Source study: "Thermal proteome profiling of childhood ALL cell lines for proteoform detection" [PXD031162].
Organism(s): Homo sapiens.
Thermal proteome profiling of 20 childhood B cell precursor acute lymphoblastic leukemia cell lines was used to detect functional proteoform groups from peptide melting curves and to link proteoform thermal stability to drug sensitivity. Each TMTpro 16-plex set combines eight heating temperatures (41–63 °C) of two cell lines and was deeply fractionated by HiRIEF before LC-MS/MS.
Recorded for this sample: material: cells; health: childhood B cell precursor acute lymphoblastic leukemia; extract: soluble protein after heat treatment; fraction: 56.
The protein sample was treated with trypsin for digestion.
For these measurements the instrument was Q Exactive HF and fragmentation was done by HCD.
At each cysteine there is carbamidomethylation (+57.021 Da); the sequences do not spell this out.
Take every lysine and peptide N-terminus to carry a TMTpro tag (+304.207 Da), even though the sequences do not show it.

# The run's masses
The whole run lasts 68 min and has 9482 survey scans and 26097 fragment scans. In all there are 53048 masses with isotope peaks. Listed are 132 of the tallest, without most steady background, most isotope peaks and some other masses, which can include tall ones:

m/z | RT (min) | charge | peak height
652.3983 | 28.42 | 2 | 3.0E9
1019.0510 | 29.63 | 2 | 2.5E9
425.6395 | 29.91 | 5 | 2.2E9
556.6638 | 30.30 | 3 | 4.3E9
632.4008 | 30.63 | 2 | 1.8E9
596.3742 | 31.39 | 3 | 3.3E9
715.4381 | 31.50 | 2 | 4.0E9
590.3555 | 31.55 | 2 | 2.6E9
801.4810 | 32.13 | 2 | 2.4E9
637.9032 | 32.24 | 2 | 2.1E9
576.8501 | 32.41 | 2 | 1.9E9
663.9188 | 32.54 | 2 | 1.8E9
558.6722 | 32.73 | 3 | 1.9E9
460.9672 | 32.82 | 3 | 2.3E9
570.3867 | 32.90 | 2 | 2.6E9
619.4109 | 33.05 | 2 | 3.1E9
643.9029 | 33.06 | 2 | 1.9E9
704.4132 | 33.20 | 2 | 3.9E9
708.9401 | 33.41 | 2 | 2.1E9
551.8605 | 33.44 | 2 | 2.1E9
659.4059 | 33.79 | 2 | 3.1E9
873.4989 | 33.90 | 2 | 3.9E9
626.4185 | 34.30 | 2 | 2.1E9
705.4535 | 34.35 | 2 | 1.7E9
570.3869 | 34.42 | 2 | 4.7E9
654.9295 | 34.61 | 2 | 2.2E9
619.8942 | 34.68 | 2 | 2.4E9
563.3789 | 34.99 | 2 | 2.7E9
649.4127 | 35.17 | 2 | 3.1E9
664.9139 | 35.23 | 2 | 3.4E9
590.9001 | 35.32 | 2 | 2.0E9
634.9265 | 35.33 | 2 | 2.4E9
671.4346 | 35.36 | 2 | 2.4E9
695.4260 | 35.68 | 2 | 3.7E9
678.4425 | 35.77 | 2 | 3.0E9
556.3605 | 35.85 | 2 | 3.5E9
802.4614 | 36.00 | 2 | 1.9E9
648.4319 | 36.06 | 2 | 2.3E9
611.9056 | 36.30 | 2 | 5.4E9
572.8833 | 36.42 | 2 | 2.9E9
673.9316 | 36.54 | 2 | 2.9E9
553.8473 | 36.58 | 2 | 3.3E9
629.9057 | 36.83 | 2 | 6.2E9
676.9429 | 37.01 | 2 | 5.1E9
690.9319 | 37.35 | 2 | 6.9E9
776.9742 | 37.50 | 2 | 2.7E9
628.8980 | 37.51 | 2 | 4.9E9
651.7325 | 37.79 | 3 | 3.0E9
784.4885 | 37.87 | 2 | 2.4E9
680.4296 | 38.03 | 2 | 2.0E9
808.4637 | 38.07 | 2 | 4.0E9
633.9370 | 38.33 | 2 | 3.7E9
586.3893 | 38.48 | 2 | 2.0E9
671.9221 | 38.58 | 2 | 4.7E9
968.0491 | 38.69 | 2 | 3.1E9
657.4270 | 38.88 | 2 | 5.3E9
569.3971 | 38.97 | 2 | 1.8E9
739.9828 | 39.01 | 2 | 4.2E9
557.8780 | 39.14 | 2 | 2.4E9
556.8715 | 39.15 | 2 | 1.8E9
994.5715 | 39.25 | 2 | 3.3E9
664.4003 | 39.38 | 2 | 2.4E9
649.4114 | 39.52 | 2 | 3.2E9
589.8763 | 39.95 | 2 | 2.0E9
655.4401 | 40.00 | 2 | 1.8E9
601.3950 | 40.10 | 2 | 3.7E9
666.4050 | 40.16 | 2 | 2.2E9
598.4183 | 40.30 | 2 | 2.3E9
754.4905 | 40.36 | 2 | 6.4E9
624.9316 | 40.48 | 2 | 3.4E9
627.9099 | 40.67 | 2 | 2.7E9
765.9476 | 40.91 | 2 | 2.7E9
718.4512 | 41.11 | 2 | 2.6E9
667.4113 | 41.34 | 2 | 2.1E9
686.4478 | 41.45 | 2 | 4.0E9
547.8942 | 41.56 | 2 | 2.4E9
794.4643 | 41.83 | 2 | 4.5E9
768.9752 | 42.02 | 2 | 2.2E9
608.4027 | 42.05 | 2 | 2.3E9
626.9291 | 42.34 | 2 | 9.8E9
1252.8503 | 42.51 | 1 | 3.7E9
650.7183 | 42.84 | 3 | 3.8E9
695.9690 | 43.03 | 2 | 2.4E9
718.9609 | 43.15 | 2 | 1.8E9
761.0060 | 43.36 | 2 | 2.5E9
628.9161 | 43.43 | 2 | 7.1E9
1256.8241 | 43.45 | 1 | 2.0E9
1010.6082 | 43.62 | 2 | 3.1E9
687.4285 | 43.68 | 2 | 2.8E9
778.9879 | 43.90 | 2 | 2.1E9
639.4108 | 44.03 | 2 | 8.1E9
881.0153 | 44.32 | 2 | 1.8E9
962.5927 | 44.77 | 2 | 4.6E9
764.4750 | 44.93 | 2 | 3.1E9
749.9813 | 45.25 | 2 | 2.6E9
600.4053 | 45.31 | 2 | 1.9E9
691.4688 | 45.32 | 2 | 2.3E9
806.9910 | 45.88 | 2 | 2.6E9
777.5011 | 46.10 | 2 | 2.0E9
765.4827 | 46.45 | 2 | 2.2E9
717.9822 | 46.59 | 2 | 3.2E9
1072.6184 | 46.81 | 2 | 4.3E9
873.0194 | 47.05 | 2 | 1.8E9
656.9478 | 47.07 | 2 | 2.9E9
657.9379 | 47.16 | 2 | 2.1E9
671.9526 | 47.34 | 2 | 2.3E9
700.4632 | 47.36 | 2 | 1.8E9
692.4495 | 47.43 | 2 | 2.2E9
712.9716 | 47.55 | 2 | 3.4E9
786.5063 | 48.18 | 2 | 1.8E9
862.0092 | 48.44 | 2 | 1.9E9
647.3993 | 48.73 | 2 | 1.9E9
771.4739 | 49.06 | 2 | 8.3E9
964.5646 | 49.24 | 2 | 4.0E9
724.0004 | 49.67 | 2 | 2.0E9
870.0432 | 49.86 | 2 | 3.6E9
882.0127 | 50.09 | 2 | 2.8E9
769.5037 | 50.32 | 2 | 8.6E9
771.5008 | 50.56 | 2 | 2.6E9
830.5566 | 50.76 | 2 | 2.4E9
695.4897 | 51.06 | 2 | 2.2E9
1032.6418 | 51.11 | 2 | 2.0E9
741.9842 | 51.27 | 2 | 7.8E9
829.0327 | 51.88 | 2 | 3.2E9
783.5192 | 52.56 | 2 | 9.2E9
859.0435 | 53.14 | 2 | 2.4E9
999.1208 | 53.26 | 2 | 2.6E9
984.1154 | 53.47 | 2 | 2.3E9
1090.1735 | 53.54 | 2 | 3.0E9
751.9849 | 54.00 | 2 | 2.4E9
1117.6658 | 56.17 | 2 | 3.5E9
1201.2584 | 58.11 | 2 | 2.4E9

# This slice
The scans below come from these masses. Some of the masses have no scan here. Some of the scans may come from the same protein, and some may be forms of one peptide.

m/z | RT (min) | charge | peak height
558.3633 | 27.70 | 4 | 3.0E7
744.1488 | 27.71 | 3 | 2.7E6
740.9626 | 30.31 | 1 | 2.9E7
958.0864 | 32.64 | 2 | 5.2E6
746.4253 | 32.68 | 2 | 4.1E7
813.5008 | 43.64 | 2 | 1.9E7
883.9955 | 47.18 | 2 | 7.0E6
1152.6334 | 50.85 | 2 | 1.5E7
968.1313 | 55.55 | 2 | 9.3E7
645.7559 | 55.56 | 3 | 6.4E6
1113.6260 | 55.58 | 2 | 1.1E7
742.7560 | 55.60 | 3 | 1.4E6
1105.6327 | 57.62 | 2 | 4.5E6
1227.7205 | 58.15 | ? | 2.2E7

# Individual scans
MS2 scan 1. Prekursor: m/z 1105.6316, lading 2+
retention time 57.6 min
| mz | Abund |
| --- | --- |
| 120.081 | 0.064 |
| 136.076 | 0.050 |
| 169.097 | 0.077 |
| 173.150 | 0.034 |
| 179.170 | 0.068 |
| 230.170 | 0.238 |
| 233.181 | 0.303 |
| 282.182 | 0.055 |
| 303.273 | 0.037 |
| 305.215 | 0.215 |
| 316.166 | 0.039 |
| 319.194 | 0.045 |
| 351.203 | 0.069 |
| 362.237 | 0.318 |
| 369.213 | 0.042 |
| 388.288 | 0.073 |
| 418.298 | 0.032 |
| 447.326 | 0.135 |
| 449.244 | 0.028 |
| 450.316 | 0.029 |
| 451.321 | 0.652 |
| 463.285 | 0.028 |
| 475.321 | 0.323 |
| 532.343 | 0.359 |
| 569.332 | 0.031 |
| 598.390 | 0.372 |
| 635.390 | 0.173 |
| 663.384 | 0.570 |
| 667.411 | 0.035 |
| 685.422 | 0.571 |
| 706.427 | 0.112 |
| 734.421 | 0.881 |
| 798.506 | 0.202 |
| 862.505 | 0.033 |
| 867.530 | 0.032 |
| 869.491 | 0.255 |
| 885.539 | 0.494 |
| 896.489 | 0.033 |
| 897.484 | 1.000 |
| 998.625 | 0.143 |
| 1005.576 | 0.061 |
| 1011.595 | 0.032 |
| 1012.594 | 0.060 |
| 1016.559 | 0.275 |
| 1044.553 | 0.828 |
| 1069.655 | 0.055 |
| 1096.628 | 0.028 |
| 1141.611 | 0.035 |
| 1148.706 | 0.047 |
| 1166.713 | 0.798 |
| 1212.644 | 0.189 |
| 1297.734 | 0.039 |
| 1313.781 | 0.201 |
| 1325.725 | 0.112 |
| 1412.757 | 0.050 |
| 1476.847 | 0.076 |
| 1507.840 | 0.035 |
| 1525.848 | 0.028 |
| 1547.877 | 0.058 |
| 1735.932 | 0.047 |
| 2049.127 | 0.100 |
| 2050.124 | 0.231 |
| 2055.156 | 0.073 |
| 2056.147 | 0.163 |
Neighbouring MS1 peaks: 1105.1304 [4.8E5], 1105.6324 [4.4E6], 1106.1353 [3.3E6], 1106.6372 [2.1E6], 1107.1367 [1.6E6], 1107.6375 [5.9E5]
Putative IDs: {"GLGMAYFPAISLSFK": "99%"}
Assigned peaks: y1 451.321 | y2 598.390 | y3 685.422 | y4 798.506 | y5 885.539 | y6 998.625 | y7 1069.655 | y8 1166.713 | y9 1313.781 | y10 1476.847 | y11 1547.877 | y13 1735.932 | b1 362.237 | b2 475.321 | b3 532.343 | b4 663.384 | b5 734.421 | b6 897.484 | b7 1044.553 | b8 1141.611 | b9 1212.644 | b10 1325.725 | b11 1412.757 | b12 1525.848 | y3-H2O 667.411 | y5-H2O 867.530 | y8-H2O 1148.706 | b12-H2O 1507.840 | a2 447.326 | a4 635.390 | a5 706.427 | a6 869.491 | a7 1016.559 | a10 1297.734 | precursor-H2O++ 1096.628 | internal PA 169.097 | internal PAI 282.182 | internal FPA 316.166 | internal PAIS 369.213 | internal PAISLS 569.332 | immonium F 120.081 | immonium Y 136.076 | whole tag 305.215

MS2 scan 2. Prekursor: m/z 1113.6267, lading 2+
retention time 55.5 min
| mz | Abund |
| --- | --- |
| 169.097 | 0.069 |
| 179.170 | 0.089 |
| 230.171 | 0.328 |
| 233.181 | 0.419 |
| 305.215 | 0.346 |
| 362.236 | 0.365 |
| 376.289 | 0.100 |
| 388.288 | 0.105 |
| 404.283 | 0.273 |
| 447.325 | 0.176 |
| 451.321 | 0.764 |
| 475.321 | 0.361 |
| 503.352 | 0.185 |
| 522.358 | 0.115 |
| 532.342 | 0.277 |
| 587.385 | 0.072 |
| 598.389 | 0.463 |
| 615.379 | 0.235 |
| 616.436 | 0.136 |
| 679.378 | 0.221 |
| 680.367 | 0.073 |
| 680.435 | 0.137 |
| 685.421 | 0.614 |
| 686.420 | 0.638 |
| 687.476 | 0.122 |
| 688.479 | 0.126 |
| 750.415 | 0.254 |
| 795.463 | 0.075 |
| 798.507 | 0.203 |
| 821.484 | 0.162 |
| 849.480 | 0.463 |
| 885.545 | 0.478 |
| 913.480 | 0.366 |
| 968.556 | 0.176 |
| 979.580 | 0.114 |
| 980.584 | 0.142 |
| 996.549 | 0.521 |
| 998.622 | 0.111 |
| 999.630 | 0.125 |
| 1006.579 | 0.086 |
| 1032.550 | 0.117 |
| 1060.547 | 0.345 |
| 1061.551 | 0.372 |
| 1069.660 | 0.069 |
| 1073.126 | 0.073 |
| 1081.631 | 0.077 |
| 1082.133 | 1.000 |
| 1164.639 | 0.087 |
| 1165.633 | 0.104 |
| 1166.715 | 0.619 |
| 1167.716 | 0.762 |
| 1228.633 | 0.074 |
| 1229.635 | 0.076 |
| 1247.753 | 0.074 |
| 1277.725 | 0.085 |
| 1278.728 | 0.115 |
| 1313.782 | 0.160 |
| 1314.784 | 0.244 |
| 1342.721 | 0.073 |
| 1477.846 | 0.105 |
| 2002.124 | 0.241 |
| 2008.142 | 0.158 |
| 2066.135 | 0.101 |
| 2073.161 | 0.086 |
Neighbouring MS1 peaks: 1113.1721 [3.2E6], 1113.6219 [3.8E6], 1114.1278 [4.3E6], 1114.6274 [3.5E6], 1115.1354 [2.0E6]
Against scan 1, the neutral mass is about 15.99 Da heavier. The peaks in common include that scan's y2, y3, y4, y5, y6, y7, y8 and y9. Shifted by that mass: scan 1's b4 to 679.378, b5 to 750.415, b6 to 913.480, b7 to 1060.547, b9 to 1228.633.
Putative IDs: {"GLGM(+15.99)AYFPAISLSFK": "99%"}
Assigned peaks: y1 451.321 | y2 598.389 | y3 685.421 | y4 798.507 | y5 885.545 | y6 998.622 | y7 1069.660 | y8 1166.715 | y9 1313.782 | b1 362.236 | b2 475.321 | b3 532.342 | b4 679.378 | b5 750.415 | b6 913.480 | b7 1060.547 | b9 1228.633 | b4-CH4SO 615.379 | b5-CH4SO 686.420 | b6-CH4SO 849.480 | b7-CH4SO 996.549 | b9-CH4SO 1164.639 | b10-CH4SO 1277.725 | b12-CH4SO 1477.846 | a2 447.325 | a7 1032.550 | precursor-CH4SO++ 1081.631 | whole tag 305.215 | y6 isotope 999.630 | b7 isotope 1061.551 | b9-CH4SO isotope 1165.633 | y8 isotope 1167.716 | b9 isotope 1229.635 | b10-CH4SO isotope 1278.728 | y9 isotope 1314.784

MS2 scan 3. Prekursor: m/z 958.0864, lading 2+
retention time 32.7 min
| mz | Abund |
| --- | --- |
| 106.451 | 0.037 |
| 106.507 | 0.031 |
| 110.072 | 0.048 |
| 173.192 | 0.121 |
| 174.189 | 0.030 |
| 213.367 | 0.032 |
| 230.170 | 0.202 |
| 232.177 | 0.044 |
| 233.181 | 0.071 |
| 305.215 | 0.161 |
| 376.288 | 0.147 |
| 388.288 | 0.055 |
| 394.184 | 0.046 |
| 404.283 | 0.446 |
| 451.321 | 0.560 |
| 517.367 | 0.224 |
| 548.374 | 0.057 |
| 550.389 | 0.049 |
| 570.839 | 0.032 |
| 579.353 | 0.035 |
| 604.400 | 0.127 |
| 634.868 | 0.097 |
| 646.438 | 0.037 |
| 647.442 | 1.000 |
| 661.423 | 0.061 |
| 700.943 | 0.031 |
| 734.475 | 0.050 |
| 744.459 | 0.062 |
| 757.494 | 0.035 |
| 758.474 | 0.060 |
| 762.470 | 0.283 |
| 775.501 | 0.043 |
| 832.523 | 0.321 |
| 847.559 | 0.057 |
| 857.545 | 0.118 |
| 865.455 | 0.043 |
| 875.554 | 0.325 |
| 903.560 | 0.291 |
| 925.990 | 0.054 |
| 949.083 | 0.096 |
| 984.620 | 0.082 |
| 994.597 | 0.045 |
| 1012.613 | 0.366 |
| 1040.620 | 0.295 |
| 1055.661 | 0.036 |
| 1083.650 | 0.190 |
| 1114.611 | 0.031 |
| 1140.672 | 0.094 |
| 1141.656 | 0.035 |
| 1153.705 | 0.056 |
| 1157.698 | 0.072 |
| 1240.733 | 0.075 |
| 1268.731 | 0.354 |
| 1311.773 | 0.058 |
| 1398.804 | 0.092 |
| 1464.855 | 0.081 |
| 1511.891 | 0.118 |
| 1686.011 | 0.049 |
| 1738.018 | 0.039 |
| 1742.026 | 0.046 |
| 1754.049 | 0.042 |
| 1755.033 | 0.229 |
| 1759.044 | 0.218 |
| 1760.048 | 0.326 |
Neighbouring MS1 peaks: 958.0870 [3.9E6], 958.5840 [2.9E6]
Putative IDs: {"VLSGTIHAGQPVK": "99%"}
Assigned peaks: y1 451.321 | y2 550.389 | y3 647.442 | y4 775.501 | y5 832.523 | y6 903.560 | y7 1040.620 | y8 1153.705 | y10 1311.773 | y11 1398.804 | y12 1511.891 | b1 404.283 | b2 517.367 | b3 604.400 | b4 661.423 | b5 762.470 | b6 875.554 | b7 1012.613 | b8 1083.650 | b9 1140.672 | b9++ 570.839 | b10 1268.731 | b10++ 634.868 | b12 1464.855 | y4-H2O 757.494 | y4-NH3 758.474 | b5-H2O 744.459 | b6-H2O 857.545 | b7-H2O 994.597 | a1 376.288 | a5 734.475 | a6 847.559 | a7 984.620 | a8 1055.661 | a10 1240.733 | precursor-H2O++ 949.083 | internal HAGQ 394.184 | immonium H 110.072 | whole tag 305.215

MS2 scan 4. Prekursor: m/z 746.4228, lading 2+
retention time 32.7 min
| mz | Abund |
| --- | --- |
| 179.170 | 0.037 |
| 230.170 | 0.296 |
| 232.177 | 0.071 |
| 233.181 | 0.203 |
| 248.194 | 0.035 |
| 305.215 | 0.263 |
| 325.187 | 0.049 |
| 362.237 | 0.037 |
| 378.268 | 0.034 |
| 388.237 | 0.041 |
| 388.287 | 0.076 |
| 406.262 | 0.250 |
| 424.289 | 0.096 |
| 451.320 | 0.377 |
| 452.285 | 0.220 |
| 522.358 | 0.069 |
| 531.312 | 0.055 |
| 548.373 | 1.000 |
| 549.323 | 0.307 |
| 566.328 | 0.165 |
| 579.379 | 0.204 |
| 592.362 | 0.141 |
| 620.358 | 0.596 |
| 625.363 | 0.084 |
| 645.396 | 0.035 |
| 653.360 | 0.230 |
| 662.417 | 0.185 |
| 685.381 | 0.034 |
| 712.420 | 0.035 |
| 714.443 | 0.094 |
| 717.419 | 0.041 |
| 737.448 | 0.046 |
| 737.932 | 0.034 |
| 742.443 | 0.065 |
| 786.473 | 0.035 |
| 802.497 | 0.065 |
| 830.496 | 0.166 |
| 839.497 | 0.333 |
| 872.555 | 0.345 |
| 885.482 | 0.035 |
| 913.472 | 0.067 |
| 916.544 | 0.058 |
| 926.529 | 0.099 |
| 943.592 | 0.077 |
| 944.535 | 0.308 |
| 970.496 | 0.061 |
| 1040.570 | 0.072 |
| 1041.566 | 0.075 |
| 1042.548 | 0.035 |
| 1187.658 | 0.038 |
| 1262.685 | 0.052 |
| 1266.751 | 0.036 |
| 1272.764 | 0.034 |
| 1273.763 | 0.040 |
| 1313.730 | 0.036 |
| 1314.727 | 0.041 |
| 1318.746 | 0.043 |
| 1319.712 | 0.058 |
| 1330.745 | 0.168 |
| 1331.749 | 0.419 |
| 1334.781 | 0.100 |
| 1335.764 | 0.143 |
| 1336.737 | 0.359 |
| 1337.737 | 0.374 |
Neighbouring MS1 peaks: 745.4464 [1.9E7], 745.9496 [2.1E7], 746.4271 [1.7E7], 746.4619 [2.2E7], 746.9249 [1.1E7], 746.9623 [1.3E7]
Putative IDs: {"FNSPYGAK": "90%"}
Assigned peaks: y1 451.320 | y2 522.358 | y3 579.379 | y4 742.443 | y5 839.497 | y6 926.529 | y7 1040.570 | b1 452.285 | b2 566.328 | b3 653.360 | b5 913.472 | b6 970.496 | a1 424.289 | a3 625.363 | a5 885.482 | whole tag 305.215 | y7 isotope 1041.566

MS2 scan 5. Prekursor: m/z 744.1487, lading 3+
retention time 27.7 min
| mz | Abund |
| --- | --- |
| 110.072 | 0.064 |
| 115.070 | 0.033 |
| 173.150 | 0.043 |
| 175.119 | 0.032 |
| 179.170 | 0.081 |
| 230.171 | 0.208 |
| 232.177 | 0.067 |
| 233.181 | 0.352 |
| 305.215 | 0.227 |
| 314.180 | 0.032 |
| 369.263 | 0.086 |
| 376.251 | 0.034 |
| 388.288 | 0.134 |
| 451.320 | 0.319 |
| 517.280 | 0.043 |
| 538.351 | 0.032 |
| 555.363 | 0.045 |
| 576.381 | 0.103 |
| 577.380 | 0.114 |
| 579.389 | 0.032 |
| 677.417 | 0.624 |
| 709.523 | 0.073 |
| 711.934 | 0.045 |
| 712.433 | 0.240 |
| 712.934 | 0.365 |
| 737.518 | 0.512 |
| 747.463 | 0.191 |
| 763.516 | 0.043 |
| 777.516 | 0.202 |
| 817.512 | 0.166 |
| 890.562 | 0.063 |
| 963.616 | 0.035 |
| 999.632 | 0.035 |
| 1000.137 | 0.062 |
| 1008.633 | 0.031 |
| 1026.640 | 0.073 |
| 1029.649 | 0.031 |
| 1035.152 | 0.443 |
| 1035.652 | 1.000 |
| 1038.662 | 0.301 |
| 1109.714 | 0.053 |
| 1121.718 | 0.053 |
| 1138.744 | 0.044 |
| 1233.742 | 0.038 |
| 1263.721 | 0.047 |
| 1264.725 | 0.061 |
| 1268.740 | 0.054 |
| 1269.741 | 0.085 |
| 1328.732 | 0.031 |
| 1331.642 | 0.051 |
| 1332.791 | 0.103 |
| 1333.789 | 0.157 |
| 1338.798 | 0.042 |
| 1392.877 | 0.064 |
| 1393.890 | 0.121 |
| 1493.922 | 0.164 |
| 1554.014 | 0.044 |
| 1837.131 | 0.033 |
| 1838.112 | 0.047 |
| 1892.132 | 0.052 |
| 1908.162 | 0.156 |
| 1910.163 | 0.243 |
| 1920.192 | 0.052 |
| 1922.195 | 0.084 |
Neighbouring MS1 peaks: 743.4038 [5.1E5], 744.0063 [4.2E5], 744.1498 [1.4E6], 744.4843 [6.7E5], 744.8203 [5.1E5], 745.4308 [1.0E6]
Putative IDs: {"KPSSLKPEK": "99%"}
Assigned peaks: y1 451.320 | y3 677.417 | y4 1109.714 | y4++ 555.363 | y8 1493.922 | y8++ 747.463 | b1 737.518 | b1++ 369.263 | b4 1008.633 | b5 1121.718 | b6 1554.014 | b6++ 777.516 | b8++ 890.562 | a1 709.523 | internal PSSLK 817.512 | whole tag 305.215

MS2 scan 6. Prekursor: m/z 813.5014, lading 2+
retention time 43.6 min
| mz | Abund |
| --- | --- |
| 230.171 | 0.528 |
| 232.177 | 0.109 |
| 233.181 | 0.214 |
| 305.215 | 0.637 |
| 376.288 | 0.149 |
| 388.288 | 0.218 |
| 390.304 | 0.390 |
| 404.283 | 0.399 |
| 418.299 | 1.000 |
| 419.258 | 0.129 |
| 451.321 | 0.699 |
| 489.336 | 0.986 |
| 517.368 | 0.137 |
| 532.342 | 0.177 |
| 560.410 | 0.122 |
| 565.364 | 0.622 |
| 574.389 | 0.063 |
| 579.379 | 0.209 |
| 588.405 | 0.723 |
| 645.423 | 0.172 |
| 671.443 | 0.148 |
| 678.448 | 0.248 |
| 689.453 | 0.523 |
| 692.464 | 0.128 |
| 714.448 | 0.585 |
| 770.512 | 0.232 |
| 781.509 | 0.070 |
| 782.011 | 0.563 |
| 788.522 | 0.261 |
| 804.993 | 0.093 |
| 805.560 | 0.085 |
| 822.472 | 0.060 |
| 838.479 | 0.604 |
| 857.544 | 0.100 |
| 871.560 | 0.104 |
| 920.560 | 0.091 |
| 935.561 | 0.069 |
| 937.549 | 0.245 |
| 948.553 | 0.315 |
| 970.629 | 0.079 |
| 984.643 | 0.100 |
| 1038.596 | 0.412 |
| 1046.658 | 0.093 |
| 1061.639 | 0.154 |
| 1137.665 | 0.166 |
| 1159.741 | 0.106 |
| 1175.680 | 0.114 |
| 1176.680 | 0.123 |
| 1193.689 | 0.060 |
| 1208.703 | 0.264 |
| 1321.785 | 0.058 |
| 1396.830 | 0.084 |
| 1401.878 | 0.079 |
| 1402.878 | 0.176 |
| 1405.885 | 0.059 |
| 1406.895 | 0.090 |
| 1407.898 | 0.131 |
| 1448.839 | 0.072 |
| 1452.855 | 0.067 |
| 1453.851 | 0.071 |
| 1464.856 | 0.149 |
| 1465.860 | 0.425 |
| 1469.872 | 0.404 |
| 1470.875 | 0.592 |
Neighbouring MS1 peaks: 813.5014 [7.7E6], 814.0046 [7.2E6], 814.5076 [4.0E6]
Putative IDs: {"LAVTVCINK": "99%"}
Assigned peaks: y1 451.321 | y2 565.364 | y3 678.448 | y4 838.479 | y5 937.549 | y6 1038.596 | y7 1137.665 | y8 1208.703 | b1 418.299 | b2 489.336 | b3 588.405 | b4 689.453 | b5 788.522 | b6 948.553 | b7 1061.639 | b8 1175.680 | b4-H2O 671.443 | b5-H2O 770.512 | a1 390.304 | a3 560.410 | a6 920.560 | precursor-NH3++ 804.993 | whole tag 305.215 | b8 isotope 1176.680

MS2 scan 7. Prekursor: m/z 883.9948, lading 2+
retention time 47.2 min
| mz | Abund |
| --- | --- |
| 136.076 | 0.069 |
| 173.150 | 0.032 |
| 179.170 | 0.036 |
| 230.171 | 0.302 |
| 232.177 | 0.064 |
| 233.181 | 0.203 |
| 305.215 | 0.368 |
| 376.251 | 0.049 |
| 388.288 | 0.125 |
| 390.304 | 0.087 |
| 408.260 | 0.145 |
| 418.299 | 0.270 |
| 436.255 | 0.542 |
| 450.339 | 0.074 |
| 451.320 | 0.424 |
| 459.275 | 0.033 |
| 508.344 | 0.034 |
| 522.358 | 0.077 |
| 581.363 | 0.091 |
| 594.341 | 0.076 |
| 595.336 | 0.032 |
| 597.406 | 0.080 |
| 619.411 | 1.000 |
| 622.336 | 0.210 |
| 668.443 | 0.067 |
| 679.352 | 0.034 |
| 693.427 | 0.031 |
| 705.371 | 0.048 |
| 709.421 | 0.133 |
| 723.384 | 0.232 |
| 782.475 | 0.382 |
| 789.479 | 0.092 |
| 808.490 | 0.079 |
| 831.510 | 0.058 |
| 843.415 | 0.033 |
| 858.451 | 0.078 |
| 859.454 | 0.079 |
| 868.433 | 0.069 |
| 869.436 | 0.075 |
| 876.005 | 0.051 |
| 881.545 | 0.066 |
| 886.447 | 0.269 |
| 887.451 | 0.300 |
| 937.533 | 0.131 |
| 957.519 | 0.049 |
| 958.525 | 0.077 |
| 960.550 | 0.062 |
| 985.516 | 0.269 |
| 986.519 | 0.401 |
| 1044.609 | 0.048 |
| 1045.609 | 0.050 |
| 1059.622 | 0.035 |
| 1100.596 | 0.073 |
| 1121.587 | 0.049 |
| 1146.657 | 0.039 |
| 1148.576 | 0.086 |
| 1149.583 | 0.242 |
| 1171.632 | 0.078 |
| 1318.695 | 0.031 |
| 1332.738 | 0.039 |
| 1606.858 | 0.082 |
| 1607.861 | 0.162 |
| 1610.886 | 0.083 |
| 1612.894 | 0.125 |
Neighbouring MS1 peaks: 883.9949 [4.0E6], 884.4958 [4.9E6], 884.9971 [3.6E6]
Putative IDs: {"MWTYVYPAK": "99%"}
Assigned peaks: y1 451.320 | y2 522.358 | y3 619.411 | y4 782.475 | y5 881.545 | y6 1044.609 | b1 436.255 | b2 622.336 | b3 723.384 | b4 886.447 | b5 985.516 | b6 1148.576 | b3-H2O 705.371 | b4-H2O 868.433 | a1 408.260 | a2 594.341 | a4 858.451 | a5 957.519 | immonium Y 136.076 | whole tag 305.215 | a4 isotope 859.454 | b4-H2O isotope 869.436 | b4 isotope 887.451 | y6 isotope 1045.609

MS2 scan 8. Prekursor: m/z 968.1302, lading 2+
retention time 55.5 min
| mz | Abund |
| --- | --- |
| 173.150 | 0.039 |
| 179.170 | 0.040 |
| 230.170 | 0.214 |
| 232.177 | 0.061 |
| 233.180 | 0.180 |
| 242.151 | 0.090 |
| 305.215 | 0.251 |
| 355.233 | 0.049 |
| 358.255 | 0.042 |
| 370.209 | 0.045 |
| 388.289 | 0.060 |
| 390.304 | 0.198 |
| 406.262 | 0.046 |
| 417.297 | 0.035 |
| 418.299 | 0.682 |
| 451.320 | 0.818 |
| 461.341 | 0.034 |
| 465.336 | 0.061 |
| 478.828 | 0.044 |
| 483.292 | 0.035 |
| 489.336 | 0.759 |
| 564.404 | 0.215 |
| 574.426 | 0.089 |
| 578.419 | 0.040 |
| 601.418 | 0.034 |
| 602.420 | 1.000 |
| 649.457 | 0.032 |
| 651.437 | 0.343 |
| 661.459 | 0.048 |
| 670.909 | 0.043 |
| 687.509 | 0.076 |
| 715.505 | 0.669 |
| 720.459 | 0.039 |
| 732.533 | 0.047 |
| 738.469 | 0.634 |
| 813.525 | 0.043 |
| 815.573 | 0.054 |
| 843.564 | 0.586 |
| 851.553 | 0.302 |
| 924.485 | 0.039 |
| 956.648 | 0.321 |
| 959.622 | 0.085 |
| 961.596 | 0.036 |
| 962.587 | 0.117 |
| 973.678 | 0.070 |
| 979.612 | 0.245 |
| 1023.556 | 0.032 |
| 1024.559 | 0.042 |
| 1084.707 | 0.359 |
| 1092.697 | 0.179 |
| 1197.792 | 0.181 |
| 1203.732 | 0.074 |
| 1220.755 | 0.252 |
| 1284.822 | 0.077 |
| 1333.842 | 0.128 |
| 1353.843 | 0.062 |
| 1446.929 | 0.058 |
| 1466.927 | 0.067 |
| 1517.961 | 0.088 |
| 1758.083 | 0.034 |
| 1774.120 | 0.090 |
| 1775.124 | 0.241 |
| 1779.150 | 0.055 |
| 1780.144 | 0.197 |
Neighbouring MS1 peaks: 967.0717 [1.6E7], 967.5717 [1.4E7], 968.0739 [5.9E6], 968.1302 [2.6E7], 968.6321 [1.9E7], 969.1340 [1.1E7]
Putative IDs: {"LALIQLQISSIK": "99%"}
Assigned peaks: y1 451.320 | y2 564.404 | y3 651.437 | y4 738.469 | y5 851.553 | y6 979.612 | y7 1092.697 | y8 1220.755 | y9 1333.842 | y10 1446.929 | y11 1517.961 | b1 418.299 | b2 489.336 | b3 602.420 | b4 715.505 | b5 843.564 | b6 956.648 | b7 1084.707 | b8 1197.792 | b9 1284.822 | y4-H2O 720.459 | y6-H2O 961.596 | y6-NH3 962.587 | y8-NH3 1203.732 | b10-H2O 1353.843 | b11-H2O 1466.927 | a1 390.304 | a2 461.341 | a3 574.426 | a4 687.509 | a5 815.573 | precursor-NH3++ 959.622 | internal IQ 242.151 | internal LIQ 355.233 | internal QLQ 370.209 | internal IQLQ 483.292 | whole tag 305.215

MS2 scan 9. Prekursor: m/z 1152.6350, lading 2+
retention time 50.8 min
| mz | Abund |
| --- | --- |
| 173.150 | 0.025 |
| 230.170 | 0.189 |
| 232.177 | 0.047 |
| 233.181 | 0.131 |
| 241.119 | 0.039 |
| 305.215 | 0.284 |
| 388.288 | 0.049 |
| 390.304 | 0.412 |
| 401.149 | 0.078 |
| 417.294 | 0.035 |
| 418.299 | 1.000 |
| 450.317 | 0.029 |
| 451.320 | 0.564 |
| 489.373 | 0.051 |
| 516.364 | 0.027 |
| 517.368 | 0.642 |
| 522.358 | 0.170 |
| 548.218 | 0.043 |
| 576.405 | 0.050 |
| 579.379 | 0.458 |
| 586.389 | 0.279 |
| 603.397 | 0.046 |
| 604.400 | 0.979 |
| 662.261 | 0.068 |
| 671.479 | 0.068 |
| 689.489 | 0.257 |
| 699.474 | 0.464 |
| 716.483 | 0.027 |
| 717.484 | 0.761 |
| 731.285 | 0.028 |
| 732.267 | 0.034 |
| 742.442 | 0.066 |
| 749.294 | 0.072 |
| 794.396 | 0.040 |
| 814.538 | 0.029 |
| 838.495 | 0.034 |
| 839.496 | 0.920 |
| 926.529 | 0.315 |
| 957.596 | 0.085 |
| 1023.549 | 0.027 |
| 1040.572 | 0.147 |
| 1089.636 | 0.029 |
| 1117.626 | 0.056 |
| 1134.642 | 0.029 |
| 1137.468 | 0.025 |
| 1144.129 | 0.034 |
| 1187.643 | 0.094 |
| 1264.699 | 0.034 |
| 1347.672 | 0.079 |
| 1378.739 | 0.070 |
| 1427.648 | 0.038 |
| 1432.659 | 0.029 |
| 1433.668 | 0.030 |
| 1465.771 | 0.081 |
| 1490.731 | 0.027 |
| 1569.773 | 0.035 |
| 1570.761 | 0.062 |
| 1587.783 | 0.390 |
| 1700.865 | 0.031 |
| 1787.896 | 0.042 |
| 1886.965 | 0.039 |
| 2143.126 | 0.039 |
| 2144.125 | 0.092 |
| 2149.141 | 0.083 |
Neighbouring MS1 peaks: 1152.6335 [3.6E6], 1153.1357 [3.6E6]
Against scan 4, this peptide measures about 812.42 Da heavier. Shared peaks include scan 4's y1, y2, y3, y4, y5, y6 and y7. Shifted by that mass: that scan's b1 to 1264.699 (b8 here), b2 to 1378.739 (b9 here), b3 to 1465.771 (b10 here).
Putative IDs: {"IVSLPE(+14.02)CFNSPYGAK": "90%"}
Assigned peaks: y1 451.320 | y2 522.358 | y3 579.379 | y4 742.442 | y5 839.496 | y6 926.529 | y7 1040.572 | y8 1187.643 | y9 1347.672 | y10 1490.731 | y11 1587.783 | y11++ 794.396 | y12 1700.865 | y13 1787.896 | y14 1886.965 | b1 418.299 | b2 517.368 | b3 604.400 | b4 717.484 | b5 814.538 | b6 957.596 | b7 1117.626 | b8 1264.699 | b9 1378.739 | b10 1465.771 | y7-NH3 1023.549 | y11-H2O 1569.773 | y11-NH3 1570.761 | b3-H2O 586.389 | b4-H2O 699.474 | a1 390.304 | a2 489.373 | a3 576.405 | a4 689.489 | a7 1089.636 | precursor-NH3++ 1144.129 | internal PE(+14.02) 241.119 | internal PE(+14.02)C 401.149 | internal PE(+14.02)CF 548.218 | internal PE(+14.02)CFN 662.261 | internal PE(+14.02)CFNS 749.294 | whole tag 305.215

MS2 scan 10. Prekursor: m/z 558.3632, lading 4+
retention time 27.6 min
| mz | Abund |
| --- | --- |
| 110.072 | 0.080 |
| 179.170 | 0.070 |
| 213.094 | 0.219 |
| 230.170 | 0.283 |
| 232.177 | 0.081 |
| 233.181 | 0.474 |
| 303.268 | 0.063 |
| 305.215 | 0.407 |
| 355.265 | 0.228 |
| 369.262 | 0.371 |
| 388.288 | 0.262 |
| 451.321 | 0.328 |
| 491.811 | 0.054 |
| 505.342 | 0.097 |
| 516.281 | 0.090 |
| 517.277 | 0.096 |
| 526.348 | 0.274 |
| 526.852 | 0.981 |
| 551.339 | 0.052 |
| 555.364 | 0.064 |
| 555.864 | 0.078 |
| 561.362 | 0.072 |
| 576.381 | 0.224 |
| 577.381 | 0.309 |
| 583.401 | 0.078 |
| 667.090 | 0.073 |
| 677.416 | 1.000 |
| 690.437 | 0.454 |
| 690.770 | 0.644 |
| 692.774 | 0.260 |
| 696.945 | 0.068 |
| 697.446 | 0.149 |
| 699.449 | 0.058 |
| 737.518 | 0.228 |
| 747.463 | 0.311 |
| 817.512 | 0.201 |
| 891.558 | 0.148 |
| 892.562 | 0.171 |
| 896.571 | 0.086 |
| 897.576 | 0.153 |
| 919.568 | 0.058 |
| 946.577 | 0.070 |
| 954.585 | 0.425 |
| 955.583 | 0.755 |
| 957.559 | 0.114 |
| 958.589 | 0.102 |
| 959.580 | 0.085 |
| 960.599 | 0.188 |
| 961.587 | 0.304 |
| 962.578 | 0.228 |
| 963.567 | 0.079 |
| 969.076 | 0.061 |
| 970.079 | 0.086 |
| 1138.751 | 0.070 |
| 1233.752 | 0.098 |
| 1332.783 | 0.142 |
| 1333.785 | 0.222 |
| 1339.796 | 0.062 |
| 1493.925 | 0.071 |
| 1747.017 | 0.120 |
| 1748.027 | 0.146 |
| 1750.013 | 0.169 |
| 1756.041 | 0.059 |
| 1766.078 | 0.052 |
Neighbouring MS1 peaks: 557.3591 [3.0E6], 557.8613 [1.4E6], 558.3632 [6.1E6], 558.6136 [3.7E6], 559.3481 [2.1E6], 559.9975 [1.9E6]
The same neutral mass as scan 5, at another charge and at about the same time. Recurring here: scan 5's b1, b1++, y1, y3, y4++, y8 and y8++.
Putative IDs: {"KPSSLKPEK": "95%"}
Assigned peaks: y1 451.321 | y3 677.416 | y4++ 555.364 | y8 1493.925 | y8++ 747.463 | b1 737.518 | b1++ 369.262 | b5++ 561.362 | internal PSSLK 817.512 | whole tag 305.215 | y4++ isotope 555.864

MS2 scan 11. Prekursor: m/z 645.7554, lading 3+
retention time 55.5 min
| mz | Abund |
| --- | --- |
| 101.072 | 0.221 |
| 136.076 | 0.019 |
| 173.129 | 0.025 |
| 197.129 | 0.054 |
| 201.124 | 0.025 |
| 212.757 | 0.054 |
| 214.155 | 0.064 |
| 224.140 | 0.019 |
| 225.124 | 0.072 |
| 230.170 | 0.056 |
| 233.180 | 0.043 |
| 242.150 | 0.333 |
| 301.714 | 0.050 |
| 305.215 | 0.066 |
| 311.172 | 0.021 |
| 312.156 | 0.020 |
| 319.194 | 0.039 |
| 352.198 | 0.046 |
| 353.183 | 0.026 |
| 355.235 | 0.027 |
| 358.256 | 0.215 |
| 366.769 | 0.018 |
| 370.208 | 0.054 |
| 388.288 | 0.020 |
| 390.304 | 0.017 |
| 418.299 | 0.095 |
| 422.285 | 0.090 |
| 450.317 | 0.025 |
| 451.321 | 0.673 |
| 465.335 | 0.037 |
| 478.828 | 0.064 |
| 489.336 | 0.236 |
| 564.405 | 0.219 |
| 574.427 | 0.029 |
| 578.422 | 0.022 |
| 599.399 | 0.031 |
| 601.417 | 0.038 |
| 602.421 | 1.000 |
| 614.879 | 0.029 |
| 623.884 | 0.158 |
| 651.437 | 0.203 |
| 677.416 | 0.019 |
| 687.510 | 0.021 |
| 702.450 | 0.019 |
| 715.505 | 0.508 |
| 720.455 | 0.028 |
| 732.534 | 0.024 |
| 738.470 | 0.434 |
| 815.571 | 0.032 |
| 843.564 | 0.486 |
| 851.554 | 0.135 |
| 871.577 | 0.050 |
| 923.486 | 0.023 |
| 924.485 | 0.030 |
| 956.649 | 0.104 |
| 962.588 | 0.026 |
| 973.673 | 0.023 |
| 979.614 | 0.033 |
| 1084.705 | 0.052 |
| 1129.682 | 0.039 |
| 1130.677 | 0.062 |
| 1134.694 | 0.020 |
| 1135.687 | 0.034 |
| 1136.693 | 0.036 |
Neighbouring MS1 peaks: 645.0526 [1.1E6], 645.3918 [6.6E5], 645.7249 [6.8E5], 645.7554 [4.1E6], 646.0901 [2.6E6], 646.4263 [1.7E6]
The same neutral mass as scan 8, in a different charge state and at about the same time. Recurring here: scan 8's b6, b7, y1, y2, y3, y4, y5 and y6.
Putative IDs: {"LALIQLQISSIK": "99%"}
Assigned peaks: y1 451.321 | y2 564.405 | y3 651.437 | y4 738.470 | y5 851.554 | y6 979.614 | b1 418.299 | b2 489.336 | b3 602.421 | b4 715.505 | b5 843.564 | b6 956.649 | b7 1084.705 | y4-H2O 720.455 | y6-NH3 962.588 | a1 390.304 | a3 574.427 | a4 687.510 | a5 815.571 | internal IS-CO 173.129 | internal IS 201.124 | internal IQ-CO 214.155 | internal IQ 242.150 | internal LIQ 355.235 | internal QLQ 370.208 | immonium Q 101.072 | whole tag 305.215

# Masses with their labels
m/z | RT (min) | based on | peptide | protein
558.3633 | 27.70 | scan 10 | KPSSLKPEK | ZNF609
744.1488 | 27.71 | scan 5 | KPSSLKPEK | ZNF609
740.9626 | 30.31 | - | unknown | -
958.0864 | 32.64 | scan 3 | VLSGTIHAGQPVK | EFTUD2
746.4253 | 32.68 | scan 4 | FNSPYGAK | NIT2
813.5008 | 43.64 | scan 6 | LAVTVCINK | EFTUD2
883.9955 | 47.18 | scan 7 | MWTYVYPAK | ZNF609
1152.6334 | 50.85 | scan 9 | IVSLPE(+14.02)CFNSPYGAK | NIT2
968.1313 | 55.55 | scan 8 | LALIQLQISSIK | NIT2
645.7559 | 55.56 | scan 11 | LALIQLQISSIK | NIT2
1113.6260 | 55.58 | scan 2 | GLGM(+15.99)AYFPAISLSFK | RNF123
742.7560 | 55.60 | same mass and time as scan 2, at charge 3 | GLGM(+15.99)AYFPAISLSFK | RNF123
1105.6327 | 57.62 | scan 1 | GLGMAYFPAISLSFK | RNF123
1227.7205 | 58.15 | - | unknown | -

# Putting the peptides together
- Scans 3 and 6: 2 peptides of 116 kDa U5 small nuclear ribonucleoprotein component (EFTUD2, Q15029). These scans cover residues 251-259 and 496-508 of its 972 residues.
- Scans 4, 8, 9 and 11: 3 peptides of Omega-amidase NIT2 (NIT2, Q9NQR4). These scans cover residues 6-17 and 38-52 of its 276 residues.
- Scans 5, 7 and 10: 2 peptides of Zinc finger protein 609 (ZNF609, O15014). These scans cover residues 639-647 and 1140-1148 of its 1411 residues.